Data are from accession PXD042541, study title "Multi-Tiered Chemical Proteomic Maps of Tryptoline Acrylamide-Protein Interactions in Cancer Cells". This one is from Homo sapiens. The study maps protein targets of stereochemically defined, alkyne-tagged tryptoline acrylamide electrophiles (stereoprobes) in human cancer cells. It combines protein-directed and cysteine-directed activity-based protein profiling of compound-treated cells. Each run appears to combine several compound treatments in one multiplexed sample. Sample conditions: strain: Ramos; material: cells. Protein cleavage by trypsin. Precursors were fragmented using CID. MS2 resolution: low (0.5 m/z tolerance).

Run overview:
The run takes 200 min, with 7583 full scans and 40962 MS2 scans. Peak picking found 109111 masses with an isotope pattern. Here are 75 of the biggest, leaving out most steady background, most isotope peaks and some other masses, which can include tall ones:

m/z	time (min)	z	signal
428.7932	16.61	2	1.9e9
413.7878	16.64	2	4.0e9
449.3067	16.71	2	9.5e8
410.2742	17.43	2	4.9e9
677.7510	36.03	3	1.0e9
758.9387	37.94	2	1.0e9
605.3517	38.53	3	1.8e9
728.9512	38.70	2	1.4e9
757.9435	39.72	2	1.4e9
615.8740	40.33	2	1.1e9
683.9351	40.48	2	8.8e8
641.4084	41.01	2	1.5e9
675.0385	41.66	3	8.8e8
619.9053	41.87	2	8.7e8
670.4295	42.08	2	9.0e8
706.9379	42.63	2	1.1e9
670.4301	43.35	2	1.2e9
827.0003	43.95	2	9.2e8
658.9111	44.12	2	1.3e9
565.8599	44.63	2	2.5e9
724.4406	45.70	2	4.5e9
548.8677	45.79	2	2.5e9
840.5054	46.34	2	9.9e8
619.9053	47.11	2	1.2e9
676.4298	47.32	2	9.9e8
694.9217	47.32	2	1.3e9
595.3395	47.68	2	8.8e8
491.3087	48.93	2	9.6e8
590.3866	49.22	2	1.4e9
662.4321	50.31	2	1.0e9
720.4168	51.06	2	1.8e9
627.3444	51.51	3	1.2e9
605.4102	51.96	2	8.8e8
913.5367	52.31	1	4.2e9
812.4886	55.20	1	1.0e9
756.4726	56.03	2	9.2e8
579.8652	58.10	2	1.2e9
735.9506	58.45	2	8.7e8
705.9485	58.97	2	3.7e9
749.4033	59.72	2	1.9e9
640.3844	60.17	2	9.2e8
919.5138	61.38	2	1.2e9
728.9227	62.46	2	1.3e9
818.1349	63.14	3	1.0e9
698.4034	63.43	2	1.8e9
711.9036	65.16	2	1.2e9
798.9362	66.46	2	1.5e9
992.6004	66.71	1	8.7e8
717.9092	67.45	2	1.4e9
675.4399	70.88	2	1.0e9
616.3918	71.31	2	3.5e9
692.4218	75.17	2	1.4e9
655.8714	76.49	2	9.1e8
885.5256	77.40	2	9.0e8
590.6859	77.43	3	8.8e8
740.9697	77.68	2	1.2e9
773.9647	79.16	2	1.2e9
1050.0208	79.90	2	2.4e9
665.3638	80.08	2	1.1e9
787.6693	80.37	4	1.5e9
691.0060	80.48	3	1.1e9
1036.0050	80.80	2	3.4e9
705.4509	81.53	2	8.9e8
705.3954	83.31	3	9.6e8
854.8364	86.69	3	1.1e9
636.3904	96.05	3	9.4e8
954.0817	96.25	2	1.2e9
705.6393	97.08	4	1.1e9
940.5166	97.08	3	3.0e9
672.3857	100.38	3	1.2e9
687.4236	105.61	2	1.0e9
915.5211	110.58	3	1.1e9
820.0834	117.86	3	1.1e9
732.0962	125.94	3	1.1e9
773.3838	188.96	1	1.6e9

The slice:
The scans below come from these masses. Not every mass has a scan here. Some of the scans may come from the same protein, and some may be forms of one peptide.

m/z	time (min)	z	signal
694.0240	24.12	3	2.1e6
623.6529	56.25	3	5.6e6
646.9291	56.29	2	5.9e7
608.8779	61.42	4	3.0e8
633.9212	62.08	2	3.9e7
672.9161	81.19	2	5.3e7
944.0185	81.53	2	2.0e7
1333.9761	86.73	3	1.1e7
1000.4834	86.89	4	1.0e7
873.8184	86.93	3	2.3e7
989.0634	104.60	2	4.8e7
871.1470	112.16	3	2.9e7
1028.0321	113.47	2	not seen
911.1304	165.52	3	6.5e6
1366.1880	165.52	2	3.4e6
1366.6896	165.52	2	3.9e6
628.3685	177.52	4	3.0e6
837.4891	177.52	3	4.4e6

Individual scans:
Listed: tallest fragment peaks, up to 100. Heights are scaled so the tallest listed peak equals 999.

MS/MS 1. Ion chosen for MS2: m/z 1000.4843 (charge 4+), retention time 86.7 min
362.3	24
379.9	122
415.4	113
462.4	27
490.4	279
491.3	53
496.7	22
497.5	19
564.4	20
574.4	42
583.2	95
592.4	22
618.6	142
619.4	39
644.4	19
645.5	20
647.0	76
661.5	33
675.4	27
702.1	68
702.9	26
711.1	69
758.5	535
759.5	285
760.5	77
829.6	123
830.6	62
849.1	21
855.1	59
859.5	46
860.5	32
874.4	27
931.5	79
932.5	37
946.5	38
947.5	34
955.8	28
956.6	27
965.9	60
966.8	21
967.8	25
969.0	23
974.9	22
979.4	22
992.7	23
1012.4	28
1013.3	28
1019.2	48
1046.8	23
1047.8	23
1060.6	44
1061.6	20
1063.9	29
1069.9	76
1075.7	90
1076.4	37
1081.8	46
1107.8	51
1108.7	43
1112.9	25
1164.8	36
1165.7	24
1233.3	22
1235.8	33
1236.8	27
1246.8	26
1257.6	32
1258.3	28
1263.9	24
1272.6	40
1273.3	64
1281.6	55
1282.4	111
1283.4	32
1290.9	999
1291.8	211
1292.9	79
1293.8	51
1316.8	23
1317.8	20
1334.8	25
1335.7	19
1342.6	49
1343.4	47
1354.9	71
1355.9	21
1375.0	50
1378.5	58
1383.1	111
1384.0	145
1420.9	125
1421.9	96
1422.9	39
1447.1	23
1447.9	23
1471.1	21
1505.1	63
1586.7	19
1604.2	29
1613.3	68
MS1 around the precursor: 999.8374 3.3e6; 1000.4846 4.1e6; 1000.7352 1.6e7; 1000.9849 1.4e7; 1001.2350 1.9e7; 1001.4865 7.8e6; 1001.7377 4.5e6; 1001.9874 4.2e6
Shortlist:
  (+304.21)-GQPGNAYDGAGQPSAAYLSMSQGAVANANSTPPPYER (prob. 0.99)
Peak assignments:
mz,ion
362.3,b1
379.9,y6^2 or b5^2
415.4,b6^2
462.4,a2
490.4,b2
491.3,b2 iso1
564.4,y4
618.6,b10^2
661.5,y5
758.5,y6 or b5
829.6,b6
830.6,b6 iso1
859.5,y7
860.5,y7 iso1
946.5,y8
992.7,b7
1060.6,y9
1061.6,y9 iso1
1107.8,b8
1108.7,b8 iso1
1235.8,b10
1236.8,b10 iso1
1316.8,y12
1317.8,y12 iso1
1383.1,y27^2
1420.9,b12
1421.9,b12 iso1

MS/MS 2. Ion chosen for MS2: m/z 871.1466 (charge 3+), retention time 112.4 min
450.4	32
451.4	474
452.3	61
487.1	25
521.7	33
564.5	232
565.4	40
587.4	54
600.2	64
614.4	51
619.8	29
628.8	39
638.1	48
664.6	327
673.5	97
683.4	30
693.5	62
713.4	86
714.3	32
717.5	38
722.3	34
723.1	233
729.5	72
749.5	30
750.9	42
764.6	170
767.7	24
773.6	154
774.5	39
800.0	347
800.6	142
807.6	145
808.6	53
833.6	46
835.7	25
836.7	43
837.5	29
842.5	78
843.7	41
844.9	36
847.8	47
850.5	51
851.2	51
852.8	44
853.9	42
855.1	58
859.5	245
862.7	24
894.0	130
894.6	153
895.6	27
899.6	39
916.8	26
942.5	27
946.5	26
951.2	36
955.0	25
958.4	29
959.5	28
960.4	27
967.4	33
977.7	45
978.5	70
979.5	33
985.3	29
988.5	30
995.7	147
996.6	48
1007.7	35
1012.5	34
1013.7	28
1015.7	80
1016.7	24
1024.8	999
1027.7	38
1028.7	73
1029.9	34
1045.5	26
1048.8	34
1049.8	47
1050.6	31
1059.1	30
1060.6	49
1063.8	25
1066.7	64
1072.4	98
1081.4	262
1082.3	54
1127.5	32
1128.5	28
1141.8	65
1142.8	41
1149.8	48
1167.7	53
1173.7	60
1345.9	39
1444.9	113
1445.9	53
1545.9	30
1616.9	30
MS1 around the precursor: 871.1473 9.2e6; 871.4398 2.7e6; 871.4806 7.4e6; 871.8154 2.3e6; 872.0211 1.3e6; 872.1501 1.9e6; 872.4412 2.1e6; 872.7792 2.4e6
Shortlist:
  (+304.21)-GEFTGTYITAVTATSNEIK(+304.21) (prob. 0.99)
Peak assignments:
mz,ion
451.4,y1
452.3,y1 iso1
564.5,y2
565.4,y2 iso1
664.6,b10-18^2
673.5,b10^2
693.5,y3
723.1,b11^2
764.6,b12-18^2
773.6,b12^2
800.0,b13-18^2
807.6,y4
808.6,y4 iso1
859.5,b14^2
894.0,b15-18^2
894.6,y5
895.6,y5 iso1
977.7,y6-18
995.7,y6
996.6,y6 iso1
1015.7,b17-18^2
1024.8,b17^2
1060.6,b7
1066.7,y7
1072.4,b18-18^2
1081.4,b18^2
1149.8,y8-18
1167.7,y8
1173.7,b8
1345.9,b10
1444.9,b11
1445.9,b11 iso1
1545.9,b12
1616.9,b13

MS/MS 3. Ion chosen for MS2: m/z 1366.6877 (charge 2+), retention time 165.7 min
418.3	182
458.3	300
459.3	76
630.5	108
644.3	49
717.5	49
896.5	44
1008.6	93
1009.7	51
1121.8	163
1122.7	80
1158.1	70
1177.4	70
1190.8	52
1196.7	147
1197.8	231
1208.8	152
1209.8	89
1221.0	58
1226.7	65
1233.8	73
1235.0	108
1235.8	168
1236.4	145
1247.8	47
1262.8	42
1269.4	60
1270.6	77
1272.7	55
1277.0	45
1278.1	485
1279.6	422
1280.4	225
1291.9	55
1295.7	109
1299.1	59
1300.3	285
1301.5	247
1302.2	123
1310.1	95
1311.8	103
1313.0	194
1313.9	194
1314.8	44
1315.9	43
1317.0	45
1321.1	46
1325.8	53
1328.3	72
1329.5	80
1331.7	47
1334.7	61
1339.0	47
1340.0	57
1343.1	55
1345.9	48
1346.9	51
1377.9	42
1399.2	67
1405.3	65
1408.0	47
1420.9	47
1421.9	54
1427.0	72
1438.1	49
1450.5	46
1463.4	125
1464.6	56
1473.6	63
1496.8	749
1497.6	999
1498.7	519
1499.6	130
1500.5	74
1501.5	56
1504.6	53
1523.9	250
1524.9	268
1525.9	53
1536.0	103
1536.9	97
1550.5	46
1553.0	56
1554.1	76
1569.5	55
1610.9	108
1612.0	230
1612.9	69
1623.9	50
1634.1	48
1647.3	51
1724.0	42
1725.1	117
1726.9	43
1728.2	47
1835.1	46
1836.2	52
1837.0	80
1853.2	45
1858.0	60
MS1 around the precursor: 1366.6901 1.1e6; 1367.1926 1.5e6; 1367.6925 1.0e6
Shortlist:
  (+304.21)-IPDSYQLSPDDYYILADPWR selected as M+1 (prob. 0.70)
Peak assignments:
mz,ion
418.3,b1
458.3,y3
459.3,y3 iso1
630.5,b3
644.3,y5
717.5,b4
1008.6,b6
1009.7,b6 iso1
1121.8,b7
1122.7,b7 iso1
1190.8,b8-18
1196.7,y9
1208.8,b8
1209.8,b8 iso1
1311.8,y10
1420.9,b10
1427.0,y11
1523.9,y12
1524.9,y12 iso1
1536.0,b11
1536.9,b11 iso1
1610.9,y13
1724.0,y14
1835.1,y15-17
1836.2,y15-17 iso1

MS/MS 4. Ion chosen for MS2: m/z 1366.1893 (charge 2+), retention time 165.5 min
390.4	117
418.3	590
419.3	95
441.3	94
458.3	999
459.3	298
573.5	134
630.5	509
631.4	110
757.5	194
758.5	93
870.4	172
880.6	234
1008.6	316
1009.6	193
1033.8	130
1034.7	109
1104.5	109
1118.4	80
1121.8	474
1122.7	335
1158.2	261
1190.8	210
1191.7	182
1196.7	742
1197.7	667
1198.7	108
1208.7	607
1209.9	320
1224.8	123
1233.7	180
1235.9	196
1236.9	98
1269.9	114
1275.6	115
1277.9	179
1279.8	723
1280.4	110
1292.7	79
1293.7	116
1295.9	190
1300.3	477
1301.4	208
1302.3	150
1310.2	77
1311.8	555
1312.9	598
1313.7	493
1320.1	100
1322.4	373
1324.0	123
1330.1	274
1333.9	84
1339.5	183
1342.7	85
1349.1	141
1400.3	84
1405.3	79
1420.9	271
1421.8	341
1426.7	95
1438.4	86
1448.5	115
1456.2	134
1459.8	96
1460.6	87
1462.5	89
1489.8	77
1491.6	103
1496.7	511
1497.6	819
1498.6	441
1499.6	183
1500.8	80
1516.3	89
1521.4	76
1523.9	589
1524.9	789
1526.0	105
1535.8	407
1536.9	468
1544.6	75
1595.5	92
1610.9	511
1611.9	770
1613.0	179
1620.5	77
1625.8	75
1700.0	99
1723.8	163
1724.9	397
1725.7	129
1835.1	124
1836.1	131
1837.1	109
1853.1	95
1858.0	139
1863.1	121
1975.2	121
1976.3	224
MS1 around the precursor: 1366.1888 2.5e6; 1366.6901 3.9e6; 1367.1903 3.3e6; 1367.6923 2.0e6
Shortlist:
  (+304.21)-IPDSYQLSPDDYYILADPWR (prob. 0.99)
Peak assignments:
mz,ion
390.4,a1
418.3,b1
419.3,b1 iso1
441.3,y3-17
458.3,y3
459.3,y3 iso1
573.5,y4
630.5,b3
631.4,b3 iso1
757.5,y6
758.5,y6 iso1
870.4,y7
880.6,b5
1008.6,b6
1009.6,b6 iso1
1033.8,y8
1034.7,y8 iso1
1104.5,b7-17
1121.8,b7
1122.7,b7 iso1
1190.8,b8-18
1196.7,y9
1197.7,y9 iso1
1208.7,b8
1209.9,b8 iso1
1277.9,a9
1293.7,y10-18
1311.8,y10
1420.9,b10
1426.7,y11
1523.9,y12
1535.8,b11
1536.9,b11 iso1
1610.9,y13
1723.8,y14
1975.2,b14

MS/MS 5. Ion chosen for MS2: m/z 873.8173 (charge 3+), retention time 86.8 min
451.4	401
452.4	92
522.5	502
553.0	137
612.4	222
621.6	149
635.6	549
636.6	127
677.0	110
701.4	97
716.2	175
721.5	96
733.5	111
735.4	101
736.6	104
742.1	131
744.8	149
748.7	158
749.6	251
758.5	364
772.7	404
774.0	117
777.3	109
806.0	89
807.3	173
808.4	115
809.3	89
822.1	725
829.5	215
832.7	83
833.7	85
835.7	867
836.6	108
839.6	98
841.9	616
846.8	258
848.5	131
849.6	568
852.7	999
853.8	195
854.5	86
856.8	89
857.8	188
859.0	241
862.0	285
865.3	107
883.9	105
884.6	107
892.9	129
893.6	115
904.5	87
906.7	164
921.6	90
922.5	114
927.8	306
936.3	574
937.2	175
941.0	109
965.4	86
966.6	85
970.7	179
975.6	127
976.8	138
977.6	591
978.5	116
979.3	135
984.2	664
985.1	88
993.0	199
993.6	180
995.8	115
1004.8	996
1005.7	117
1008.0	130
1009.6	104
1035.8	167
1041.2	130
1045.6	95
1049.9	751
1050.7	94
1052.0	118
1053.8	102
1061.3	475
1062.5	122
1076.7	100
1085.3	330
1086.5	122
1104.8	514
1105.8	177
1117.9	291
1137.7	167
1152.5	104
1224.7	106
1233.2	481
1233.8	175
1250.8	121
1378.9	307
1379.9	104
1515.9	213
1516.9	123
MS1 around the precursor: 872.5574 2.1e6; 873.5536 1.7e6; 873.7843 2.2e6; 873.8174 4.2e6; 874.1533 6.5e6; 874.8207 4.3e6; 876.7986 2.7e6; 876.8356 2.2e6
Shortlist:
  DGNVLLHEMQIQHPTASLIAK(+304.21) (prob. 0.99)
Peak assignments:
mz,ion
451.4,y1
452.4,y1 iso1
522.5,y2
635.6,y3
636.6,y3 iso1
721.5,a7
742.1,y11^2
748.7,y4
749.6,b7 or b13-18^2
758.5,b13^2
807.3,b14^2
835.7,y5
836.6,y5 iso1
857.8,b15^2
906.7,y6
936.3,y14^2
984.2,b18-18^2
1004.8,y15^2
1009.6,b9
1049.9,b19^2
1061.3,y16^2
1085.3,b20^2
1104.8,y8
1105.8,y8 iso1
1117.9,y17^2
1137.7,b10
1250.8,b11
1378.9,b12
1379.9,b12 iso1
1515.9,b13
1516.9,b13 iso1

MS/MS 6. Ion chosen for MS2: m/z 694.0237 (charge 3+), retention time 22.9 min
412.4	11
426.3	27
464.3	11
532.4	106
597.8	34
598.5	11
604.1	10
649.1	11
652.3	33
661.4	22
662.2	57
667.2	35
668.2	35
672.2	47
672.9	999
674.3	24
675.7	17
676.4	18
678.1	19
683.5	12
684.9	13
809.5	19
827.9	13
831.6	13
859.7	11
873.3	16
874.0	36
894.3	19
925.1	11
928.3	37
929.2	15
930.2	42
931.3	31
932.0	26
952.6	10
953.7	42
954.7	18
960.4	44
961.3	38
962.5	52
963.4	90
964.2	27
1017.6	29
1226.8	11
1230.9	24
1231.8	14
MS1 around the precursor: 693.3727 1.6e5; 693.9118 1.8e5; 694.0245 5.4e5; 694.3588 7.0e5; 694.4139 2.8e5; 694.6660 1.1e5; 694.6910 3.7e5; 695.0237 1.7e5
Shortlist: unknown

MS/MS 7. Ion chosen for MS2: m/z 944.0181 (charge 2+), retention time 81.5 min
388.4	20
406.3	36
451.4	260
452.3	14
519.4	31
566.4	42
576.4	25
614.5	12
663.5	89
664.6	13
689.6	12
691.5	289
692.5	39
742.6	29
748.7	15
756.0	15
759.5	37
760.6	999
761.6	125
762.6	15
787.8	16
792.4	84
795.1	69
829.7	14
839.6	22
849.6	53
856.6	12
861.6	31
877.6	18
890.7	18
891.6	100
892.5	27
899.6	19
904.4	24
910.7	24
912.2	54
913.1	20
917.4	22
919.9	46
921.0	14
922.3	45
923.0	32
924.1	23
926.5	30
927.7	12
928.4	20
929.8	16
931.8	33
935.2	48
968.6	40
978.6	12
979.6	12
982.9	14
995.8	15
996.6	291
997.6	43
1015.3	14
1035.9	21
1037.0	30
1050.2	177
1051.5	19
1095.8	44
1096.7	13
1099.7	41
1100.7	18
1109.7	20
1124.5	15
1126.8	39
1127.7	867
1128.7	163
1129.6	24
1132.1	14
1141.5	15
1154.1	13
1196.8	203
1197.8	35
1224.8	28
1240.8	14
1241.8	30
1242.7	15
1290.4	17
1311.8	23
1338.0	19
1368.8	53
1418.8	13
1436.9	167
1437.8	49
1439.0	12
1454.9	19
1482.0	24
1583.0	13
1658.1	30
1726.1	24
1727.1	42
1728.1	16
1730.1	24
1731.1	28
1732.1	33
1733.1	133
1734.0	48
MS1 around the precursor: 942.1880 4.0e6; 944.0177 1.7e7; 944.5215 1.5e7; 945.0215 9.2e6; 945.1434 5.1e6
Shortlist:
  (+304.21)-TLGDTGFMPPDK(+304.21) (prob. 0.99)
Peak assignments:
mz,ion
406.3,b1
451.4,y1
452.3,y1 iso1
519.4,b2
566.4,y2
576.4,b3
663.5,y3
664.6,y3 iso1
691.5,b4
692.5,b4 iso1
742.6,y4-18
760.6,y4
761.6,y4 iso1
792.4,b5
849.6,b6
891.6,y5
892.5,y5 iso1
935.2,p-18^2
968.6,a7
996.6,b7
997.6,b7 iso1
1095.8,y7
1096.7,y7 iso1
1099.7,a8
1109.7,b8-18
1127.7,b8
1128.7,b8 iso1
1196.8,y8
1197.8,y8 iso1
1224.8,b9
1311.8,y9
1368.8,y10
1436.9,b11
1437.8,b11 iso1
1482.0,y11

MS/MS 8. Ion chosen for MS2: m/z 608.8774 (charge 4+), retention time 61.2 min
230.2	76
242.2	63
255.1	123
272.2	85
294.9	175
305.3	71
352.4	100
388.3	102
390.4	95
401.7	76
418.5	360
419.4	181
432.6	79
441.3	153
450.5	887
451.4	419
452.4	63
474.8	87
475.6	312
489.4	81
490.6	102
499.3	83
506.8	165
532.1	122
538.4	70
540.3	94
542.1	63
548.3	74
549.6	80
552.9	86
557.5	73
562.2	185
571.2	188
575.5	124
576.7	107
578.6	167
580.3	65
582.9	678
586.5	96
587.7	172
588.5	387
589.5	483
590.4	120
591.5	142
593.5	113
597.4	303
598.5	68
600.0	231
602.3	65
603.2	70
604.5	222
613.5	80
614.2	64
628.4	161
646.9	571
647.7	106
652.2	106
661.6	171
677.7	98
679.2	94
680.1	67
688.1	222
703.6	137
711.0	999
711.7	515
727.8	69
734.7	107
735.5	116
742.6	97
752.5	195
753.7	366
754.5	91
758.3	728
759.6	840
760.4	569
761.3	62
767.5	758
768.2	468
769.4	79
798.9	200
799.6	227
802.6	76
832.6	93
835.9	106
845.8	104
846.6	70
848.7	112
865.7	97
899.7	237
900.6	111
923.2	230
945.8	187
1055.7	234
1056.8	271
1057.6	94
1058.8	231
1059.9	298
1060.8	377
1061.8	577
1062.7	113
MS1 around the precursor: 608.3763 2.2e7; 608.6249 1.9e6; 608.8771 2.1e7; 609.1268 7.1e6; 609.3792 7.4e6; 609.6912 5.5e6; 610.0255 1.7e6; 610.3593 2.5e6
Shortlist:
  (+304.21)-K(+304.21)VIIDDQLPVDHK(+304.21) (prob. 0.99)
Peak assignments:
mz,ion
450.5,y5^2
475.6,b3^2
532.1,b4^2
571.2,y7^2
588.5,y2
589.5,b5^2
628.4,y8^2
646.9,b6^2
703.6,y3
711.0,b7^2
742.6,y10^2
767.5,b8^2
802.6,y4
848.7,y12^2
865.7,b10^2
899.7,y5
900.6,y5 iso1
923.2,b11^2

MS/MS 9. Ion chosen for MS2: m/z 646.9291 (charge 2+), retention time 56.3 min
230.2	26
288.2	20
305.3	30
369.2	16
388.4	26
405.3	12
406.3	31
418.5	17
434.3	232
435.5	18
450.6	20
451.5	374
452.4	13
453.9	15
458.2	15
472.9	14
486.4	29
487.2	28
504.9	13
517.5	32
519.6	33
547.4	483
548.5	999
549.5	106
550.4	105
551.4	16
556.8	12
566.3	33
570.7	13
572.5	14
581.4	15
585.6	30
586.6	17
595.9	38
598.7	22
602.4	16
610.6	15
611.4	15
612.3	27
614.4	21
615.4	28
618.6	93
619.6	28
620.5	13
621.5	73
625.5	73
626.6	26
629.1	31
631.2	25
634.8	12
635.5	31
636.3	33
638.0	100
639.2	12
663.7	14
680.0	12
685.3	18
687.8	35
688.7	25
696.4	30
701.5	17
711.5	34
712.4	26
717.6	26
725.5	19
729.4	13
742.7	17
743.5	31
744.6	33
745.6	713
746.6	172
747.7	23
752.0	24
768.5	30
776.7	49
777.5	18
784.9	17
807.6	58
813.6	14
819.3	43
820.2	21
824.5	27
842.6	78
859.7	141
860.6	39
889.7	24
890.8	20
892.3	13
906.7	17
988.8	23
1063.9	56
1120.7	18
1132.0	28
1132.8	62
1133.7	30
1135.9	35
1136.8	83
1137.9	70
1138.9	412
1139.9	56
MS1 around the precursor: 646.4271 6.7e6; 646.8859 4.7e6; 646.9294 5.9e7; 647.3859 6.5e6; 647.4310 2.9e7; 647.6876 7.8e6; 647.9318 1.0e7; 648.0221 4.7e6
Shortlist: unassigned

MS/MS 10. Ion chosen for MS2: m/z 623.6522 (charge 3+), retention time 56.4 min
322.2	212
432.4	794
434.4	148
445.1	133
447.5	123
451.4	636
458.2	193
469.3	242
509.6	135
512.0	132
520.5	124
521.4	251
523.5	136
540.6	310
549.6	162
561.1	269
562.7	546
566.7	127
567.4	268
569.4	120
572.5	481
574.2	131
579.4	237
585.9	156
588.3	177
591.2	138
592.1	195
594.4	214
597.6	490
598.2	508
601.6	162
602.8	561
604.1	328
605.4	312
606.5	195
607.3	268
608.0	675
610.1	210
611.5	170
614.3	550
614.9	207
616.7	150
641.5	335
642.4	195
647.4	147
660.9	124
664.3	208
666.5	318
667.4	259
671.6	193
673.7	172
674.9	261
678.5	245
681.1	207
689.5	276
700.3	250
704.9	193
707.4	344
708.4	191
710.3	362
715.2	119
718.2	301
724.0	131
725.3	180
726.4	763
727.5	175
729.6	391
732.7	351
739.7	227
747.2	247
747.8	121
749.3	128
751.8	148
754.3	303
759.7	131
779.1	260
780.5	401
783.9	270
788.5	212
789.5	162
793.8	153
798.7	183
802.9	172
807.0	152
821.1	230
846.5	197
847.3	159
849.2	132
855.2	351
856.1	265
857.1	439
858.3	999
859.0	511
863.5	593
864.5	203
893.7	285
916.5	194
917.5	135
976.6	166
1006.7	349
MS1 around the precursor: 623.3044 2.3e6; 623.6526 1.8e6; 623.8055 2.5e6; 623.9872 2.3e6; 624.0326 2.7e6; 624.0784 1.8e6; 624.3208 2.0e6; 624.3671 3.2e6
Shortlist:
  (+304.21)-SEVC(+57.02)ILHEYMQR (prob. 0.99)
Peak assignments:
mz,ion
432.4,y6^2
521.4,b2
572.5,b7^2
579.4,y4-18
674.9,y10^2
726.4,y5
727.5,y5 iso1
739.7,y11^2
780.5,b4
863.5,y6
864.5,y6 iso1
893.7,b5
976.6,y7
1006.7,b6

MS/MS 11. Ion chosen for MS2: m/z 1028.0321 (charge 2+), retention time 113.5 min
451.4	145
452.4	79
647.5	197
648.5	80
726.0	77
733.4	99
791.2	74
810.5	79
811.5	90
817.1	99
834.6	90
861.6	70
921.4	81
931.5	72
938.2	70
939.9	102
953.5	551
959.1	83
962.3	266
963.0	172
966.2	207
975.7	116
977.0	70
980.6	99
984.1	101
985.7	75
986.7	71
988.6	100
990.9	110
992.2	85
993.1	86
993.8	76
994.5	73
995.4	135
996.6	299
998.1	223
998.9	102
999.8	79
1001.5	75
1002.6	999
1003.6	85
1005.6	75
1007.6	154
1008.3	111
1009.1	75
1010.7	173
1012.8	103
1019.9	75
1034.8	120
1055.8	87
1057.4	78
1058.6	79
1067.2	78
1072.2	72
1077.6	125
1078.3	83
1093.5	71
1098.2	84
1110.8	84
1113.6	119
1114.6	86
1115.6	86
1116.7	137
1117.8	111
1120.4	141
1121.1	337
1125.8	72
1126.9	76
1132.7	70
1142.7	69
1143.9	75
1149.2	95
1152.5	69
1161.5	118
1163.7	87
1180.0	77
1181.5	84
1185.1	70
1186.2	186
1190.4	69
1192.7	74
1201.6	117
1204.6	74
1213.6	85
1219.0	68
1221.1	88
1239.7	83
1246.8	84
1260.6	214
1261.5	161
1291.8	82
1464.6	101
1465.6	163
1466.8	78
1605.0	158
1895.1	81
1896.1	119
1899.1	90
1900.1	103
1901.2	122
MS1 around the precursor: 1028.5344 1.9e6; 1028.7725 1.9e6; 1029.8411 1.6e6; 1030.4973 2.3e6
Shortlist:
  (+304.21)-FTQEEWNLLSEAQR (prob. 0.90)
Peak assignments:
mz,ion
810.5,b4
921.4,b5-18
1116.7,y9
1117.8,y9 iso1
1239.7,b7
1465.6,b9

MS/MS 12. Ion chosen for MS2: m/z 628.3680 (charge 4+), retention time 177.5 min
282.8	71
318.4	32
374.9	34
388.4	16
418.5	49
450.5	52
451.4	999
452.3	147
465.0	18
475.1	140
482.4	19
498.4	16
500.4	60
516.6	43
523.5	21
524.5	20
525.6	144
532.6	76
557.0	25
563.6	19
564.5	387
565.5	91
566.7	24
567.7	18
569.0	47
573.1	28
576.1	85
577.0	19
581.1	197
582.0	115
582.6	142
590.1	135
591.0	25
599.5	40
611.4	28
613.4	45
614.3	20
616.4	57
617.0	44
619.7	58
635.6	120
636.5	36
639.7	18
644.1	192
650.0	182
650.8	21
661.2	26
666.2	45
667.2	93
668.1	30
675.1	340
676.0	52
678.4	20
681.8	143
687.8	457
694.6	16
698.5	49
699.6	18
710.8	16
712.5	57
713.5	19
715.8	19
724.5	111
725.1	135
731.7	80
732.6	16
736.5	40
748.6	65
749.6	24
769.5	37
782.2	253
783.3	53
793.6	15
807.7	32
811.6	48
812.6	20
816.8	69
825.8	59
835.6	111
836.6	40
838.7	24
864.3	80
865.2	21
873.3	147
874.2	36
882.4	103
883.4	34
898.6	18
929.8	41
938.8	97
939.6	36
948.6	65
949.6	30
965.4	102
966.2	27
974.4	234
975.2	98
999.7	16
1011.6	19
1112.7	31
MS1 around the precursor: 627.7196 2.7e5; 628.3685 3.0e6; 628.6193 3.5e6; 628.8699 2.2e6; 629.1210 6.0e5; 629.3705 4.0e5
Shortlist:
  VHAELADVLTEAVVDSILAIK(+304.21) (prob. 0.99)
Peak assignments:
mz,ion
451.4,y1
452.3,y1 iso1
475.1,b9^2 or y6^2
525.6,b10^2
564.5,y2
565.5,y2 iso1
581.1,b11-18^2
590.1,b11^2
635.6,y3
636.5,y3 iso1
667.2,y10^2
675.1,b13^2
724.5,b14^2
736.5,b7
748.6,y4
749.6,y4 iso1
782.2,y12^2 or b15^2
835.6,b8
836.6,b8 iso1
838.7,y13^2
873.3,b17-18^2
882.4,b17^2
938.8,b18^2
974.4,b19^2

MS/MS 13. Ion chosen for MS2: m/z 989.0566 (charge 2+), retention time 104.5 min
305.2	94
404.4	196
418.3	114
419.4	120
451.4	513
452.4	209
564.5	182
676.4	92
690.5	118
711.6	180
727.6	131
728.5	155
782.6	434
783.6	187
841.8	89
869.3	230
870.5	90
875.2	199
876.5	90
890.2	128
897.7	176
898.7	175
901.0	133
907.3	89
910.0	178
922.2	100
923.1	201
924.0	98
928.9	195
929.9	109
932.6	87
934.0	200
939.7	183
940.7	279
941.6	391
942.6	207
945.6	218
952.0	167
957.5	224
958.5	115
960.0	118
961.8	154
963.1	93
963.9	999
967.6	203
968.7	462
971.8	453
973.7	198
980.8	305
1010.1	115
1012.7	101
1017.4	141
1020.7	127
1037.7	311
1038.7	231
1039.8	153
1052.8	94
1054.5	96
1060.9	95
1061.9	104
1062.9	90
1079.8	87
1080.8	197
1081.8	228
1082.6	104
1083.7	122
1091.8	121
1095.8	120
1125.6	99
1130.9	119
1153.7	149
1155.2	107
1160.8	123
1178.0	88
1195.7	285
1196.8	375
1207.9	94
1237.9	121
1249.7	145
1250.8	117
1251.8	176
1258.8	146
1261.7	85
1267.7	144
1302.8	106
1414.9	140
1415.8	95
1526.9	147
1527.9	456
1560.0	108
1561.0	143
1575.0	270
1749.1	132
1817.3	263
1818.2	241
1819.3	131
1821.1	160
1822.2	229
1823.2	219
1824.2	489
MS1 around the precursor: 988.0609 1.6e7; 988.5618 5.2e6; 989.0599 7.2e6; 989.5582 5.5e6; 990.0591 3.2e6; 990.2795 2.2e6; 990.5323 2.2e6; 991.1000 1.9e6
Shortlist:
  (+304.21)-VSAQQFDDAFLK(+304.21) (prob. 0.90)
Peak assignments:
mz,ion
404.4,b1
451.4,y1
452.4,y1 iso1
564.5,y2
690.5,b4
711.6,y3
782.6,y4
783.6,y4 iso1
897.7,y5
1012.7,y6
1080.8,b7
1195.7,b8
1249.7,b9-17
1250.8,b9-17 iso1
1526.9,b11

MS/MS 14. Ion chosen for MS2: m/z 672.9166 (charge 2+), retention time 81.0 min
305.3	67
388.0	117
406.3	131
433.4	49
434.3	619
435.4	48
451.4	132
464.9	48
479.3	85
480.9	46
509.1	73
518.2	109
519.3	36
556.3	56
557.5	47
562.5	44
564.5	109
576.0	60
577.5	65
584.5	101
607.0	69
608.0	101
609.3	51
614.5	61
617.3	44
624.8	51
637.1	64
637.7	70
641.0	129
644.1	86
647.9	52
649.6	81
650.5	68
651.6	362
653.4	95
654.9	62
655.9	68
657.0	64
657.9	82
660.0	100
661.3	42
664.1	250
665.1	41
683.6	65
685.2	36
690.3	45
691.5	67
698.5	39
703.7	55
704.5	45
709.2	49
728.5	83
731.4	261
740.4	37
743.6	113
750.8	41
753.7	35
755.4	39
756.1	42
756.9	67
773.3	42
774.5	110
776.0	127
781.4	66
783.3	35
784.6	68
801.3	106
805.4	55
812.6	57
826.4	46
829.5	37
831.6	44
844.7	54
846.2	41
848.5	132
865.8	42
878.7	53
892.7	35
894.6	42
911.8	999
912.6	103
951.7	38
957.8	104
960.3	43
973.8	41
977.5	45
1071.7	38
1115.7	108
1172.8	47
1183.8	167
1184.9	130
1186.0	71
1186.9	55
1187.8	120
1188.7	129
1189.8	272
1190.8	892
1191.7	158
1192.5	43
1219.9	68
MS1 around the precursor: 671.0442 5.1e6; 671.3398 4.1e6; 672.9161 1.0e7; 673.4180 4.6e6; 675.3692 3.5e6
Shortlist:
  (+304.21)-EPLSLINVR (prob. 0.90)
Peak assignments:
mz,ion
406.3,a1
434.3,b1
435.4,b1 iso1
614.5,y5
664.1,p-18^2
731.4,b4
894.6,y8-17
911.8,y8
912.6,y8 iso1
957.8,b6
1071.7,b7

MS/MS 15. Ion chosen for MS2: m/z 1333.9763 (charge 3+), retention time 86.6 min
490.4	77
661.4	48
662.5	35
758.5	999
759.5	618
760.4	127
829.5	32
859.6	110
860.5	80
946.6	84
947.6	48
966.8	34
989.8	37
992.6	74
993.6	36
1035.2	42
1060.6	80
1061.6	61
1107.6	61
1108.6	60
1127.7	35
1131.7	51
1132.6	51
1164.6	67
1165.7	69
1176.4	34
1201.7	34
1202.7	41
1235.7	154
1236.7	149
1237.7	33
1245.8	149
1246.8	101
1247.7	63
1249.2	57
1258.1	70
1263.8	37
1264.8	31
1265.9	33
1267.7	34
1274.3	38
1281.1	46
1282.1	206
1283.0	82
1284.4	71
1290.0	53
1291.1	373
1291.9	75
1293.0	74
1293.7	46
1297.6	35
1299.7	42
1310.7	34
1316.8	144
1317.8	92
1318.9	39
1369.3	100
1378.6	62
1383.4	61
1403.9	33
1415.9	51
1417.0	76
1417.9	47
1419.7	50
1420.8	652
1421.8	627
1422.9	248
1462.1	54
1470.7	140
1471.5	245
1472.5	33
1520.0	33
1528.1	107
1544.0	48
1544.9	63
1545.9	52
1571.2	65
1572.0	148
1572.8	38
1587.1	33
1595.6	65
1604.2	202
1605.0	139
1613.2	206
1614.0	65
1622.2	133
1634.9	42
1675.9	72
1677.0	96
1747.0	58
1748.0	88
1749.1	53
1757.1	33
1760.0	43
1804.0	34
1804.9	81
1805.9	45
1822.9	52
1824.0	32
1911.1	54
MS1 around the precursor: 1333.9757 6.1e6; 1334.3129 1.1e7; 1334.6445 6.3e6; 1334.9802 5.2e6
Shortlist:
  (+304.21)-GQPGN(+0.98)AYDGAGQPSAAYLSMSQGAVANANSTPPPYER (prob. 0.35)
  (+304.21)-GQPGNAYDGAGQPSAAYLSMSQGAVANANSTPPPYER selected as M+1 (prob. 0.35)
  (+304.21)-GQPGNAYDGAGQPSAAYLSMSQ(+0.98)GAVANANSTPPPYER (prob. 0.10)
Peak assignments for the leading candidate:
mz,ion
490.4,b2
661.4,y5
758.5,y6
859.6,y7
946.6,y8
947.6,y8 iso1
1060.6,y9
1061.6,y9 iso1
1131.7,y10
1165.7,b9
1245.8,y11
1246.8,y11 iso1
1299.7,y12-17
1316.8,y12
1317.8,y12 iso1
1369.3,b26-18^2
1403.9,b12-18
1415.9,y13
1470.7,b28^2
1528.1,b29^2
1544.0,y15
1622.2,b31^2
1677.0,b15
1748.0,b16
1749.1,b16 iso1
1911.1,b17

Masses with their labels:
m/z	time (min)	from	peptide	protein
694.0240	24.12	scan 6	unlabelled	-
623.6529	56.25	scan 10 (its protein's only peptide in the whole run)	(+304.21)-SEVC(+57.02)ILHEYMQR	DGCR8 (rests on one peptide)
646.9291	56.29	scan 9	unlabelled	-
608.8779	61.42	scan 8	(+304.21)-K(+304.21)VIIDDQLPVDHK(+304.21)	CAPN7
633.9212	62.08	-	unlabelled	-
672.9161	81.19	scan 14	(+304.21)-EPLSLINVR	PGAM5
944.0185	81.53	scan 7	(+304.21)-TLGDTGFMPPDK(+304.21)	PGAM5
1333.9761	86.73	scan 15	(+304.21)-GQPGN(+0.98)AYDGAGQPSAAYLSMSQGAVANANSTPPPYER (modification uncertain)	RBM14
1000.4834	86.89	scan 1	(+304.21)-GQPGNAYDGAGQPSAAYLSMSQGAVANANSTPPPYER	RBM14
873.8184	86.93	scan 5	DGNVLLHEMQIQHPTASLIAK(+304.21)	CCT6A
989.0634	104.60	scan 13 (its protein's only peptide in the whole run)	(+304.21)-VSAQQFDDAFLK(+304.21)	PIGN (rests on one peptide)
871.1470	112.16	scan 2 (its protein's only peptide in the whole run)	(+304.21)-GEFTGTYITAVTATSNEIK(+304.21)	AVD of Gallus gallus, a contaminant (rests on one peptide)
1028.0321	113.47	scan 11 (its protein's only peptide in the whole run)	(+304.21)-FTQEEWNLLSEAQR	ZNF552 (or a close relative) (rests on one peptide)
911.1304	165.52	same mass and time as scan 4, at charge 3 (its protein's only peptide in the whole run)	(+304.21)-IPDSYQLSPDDYYILADPWR	JADE2 (rests on one peptide)
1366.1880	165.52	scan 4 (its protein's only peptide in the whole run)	(+304.21)-IPDSYQLSPDDYYILADPWR	JADE2 (rests on one peptide)
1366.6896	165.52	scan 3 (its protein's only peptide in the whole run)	(+304.21)-IPDSYQLSPDDYYILADPWR selected as M+1 (uncertain)	JADE2, if the peptide is right (rests on one peptide)
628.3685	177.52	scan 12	VHAELADVLTEAVVDSILAIK(+304.21)	CCT6A
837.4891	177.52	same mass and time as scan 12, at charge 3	VHAELADVLTEAVVDSILAIK(+304.21)	CCT6A

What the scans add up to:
- Scans 5 and 12: 2 peptides of T-complex protein 1 subunit zeta (CCT6A, P40227). These scans cover residues 59-79 and 160-180 of its 531 residues.
- Scans 7 and 14: 2 peptides of Serine/threonine-protein phosphatase PGAM5, mitochondrial (PGAM5, Q96HS1). These scans cover residues 66-74 and 274-285 of its 289 residues.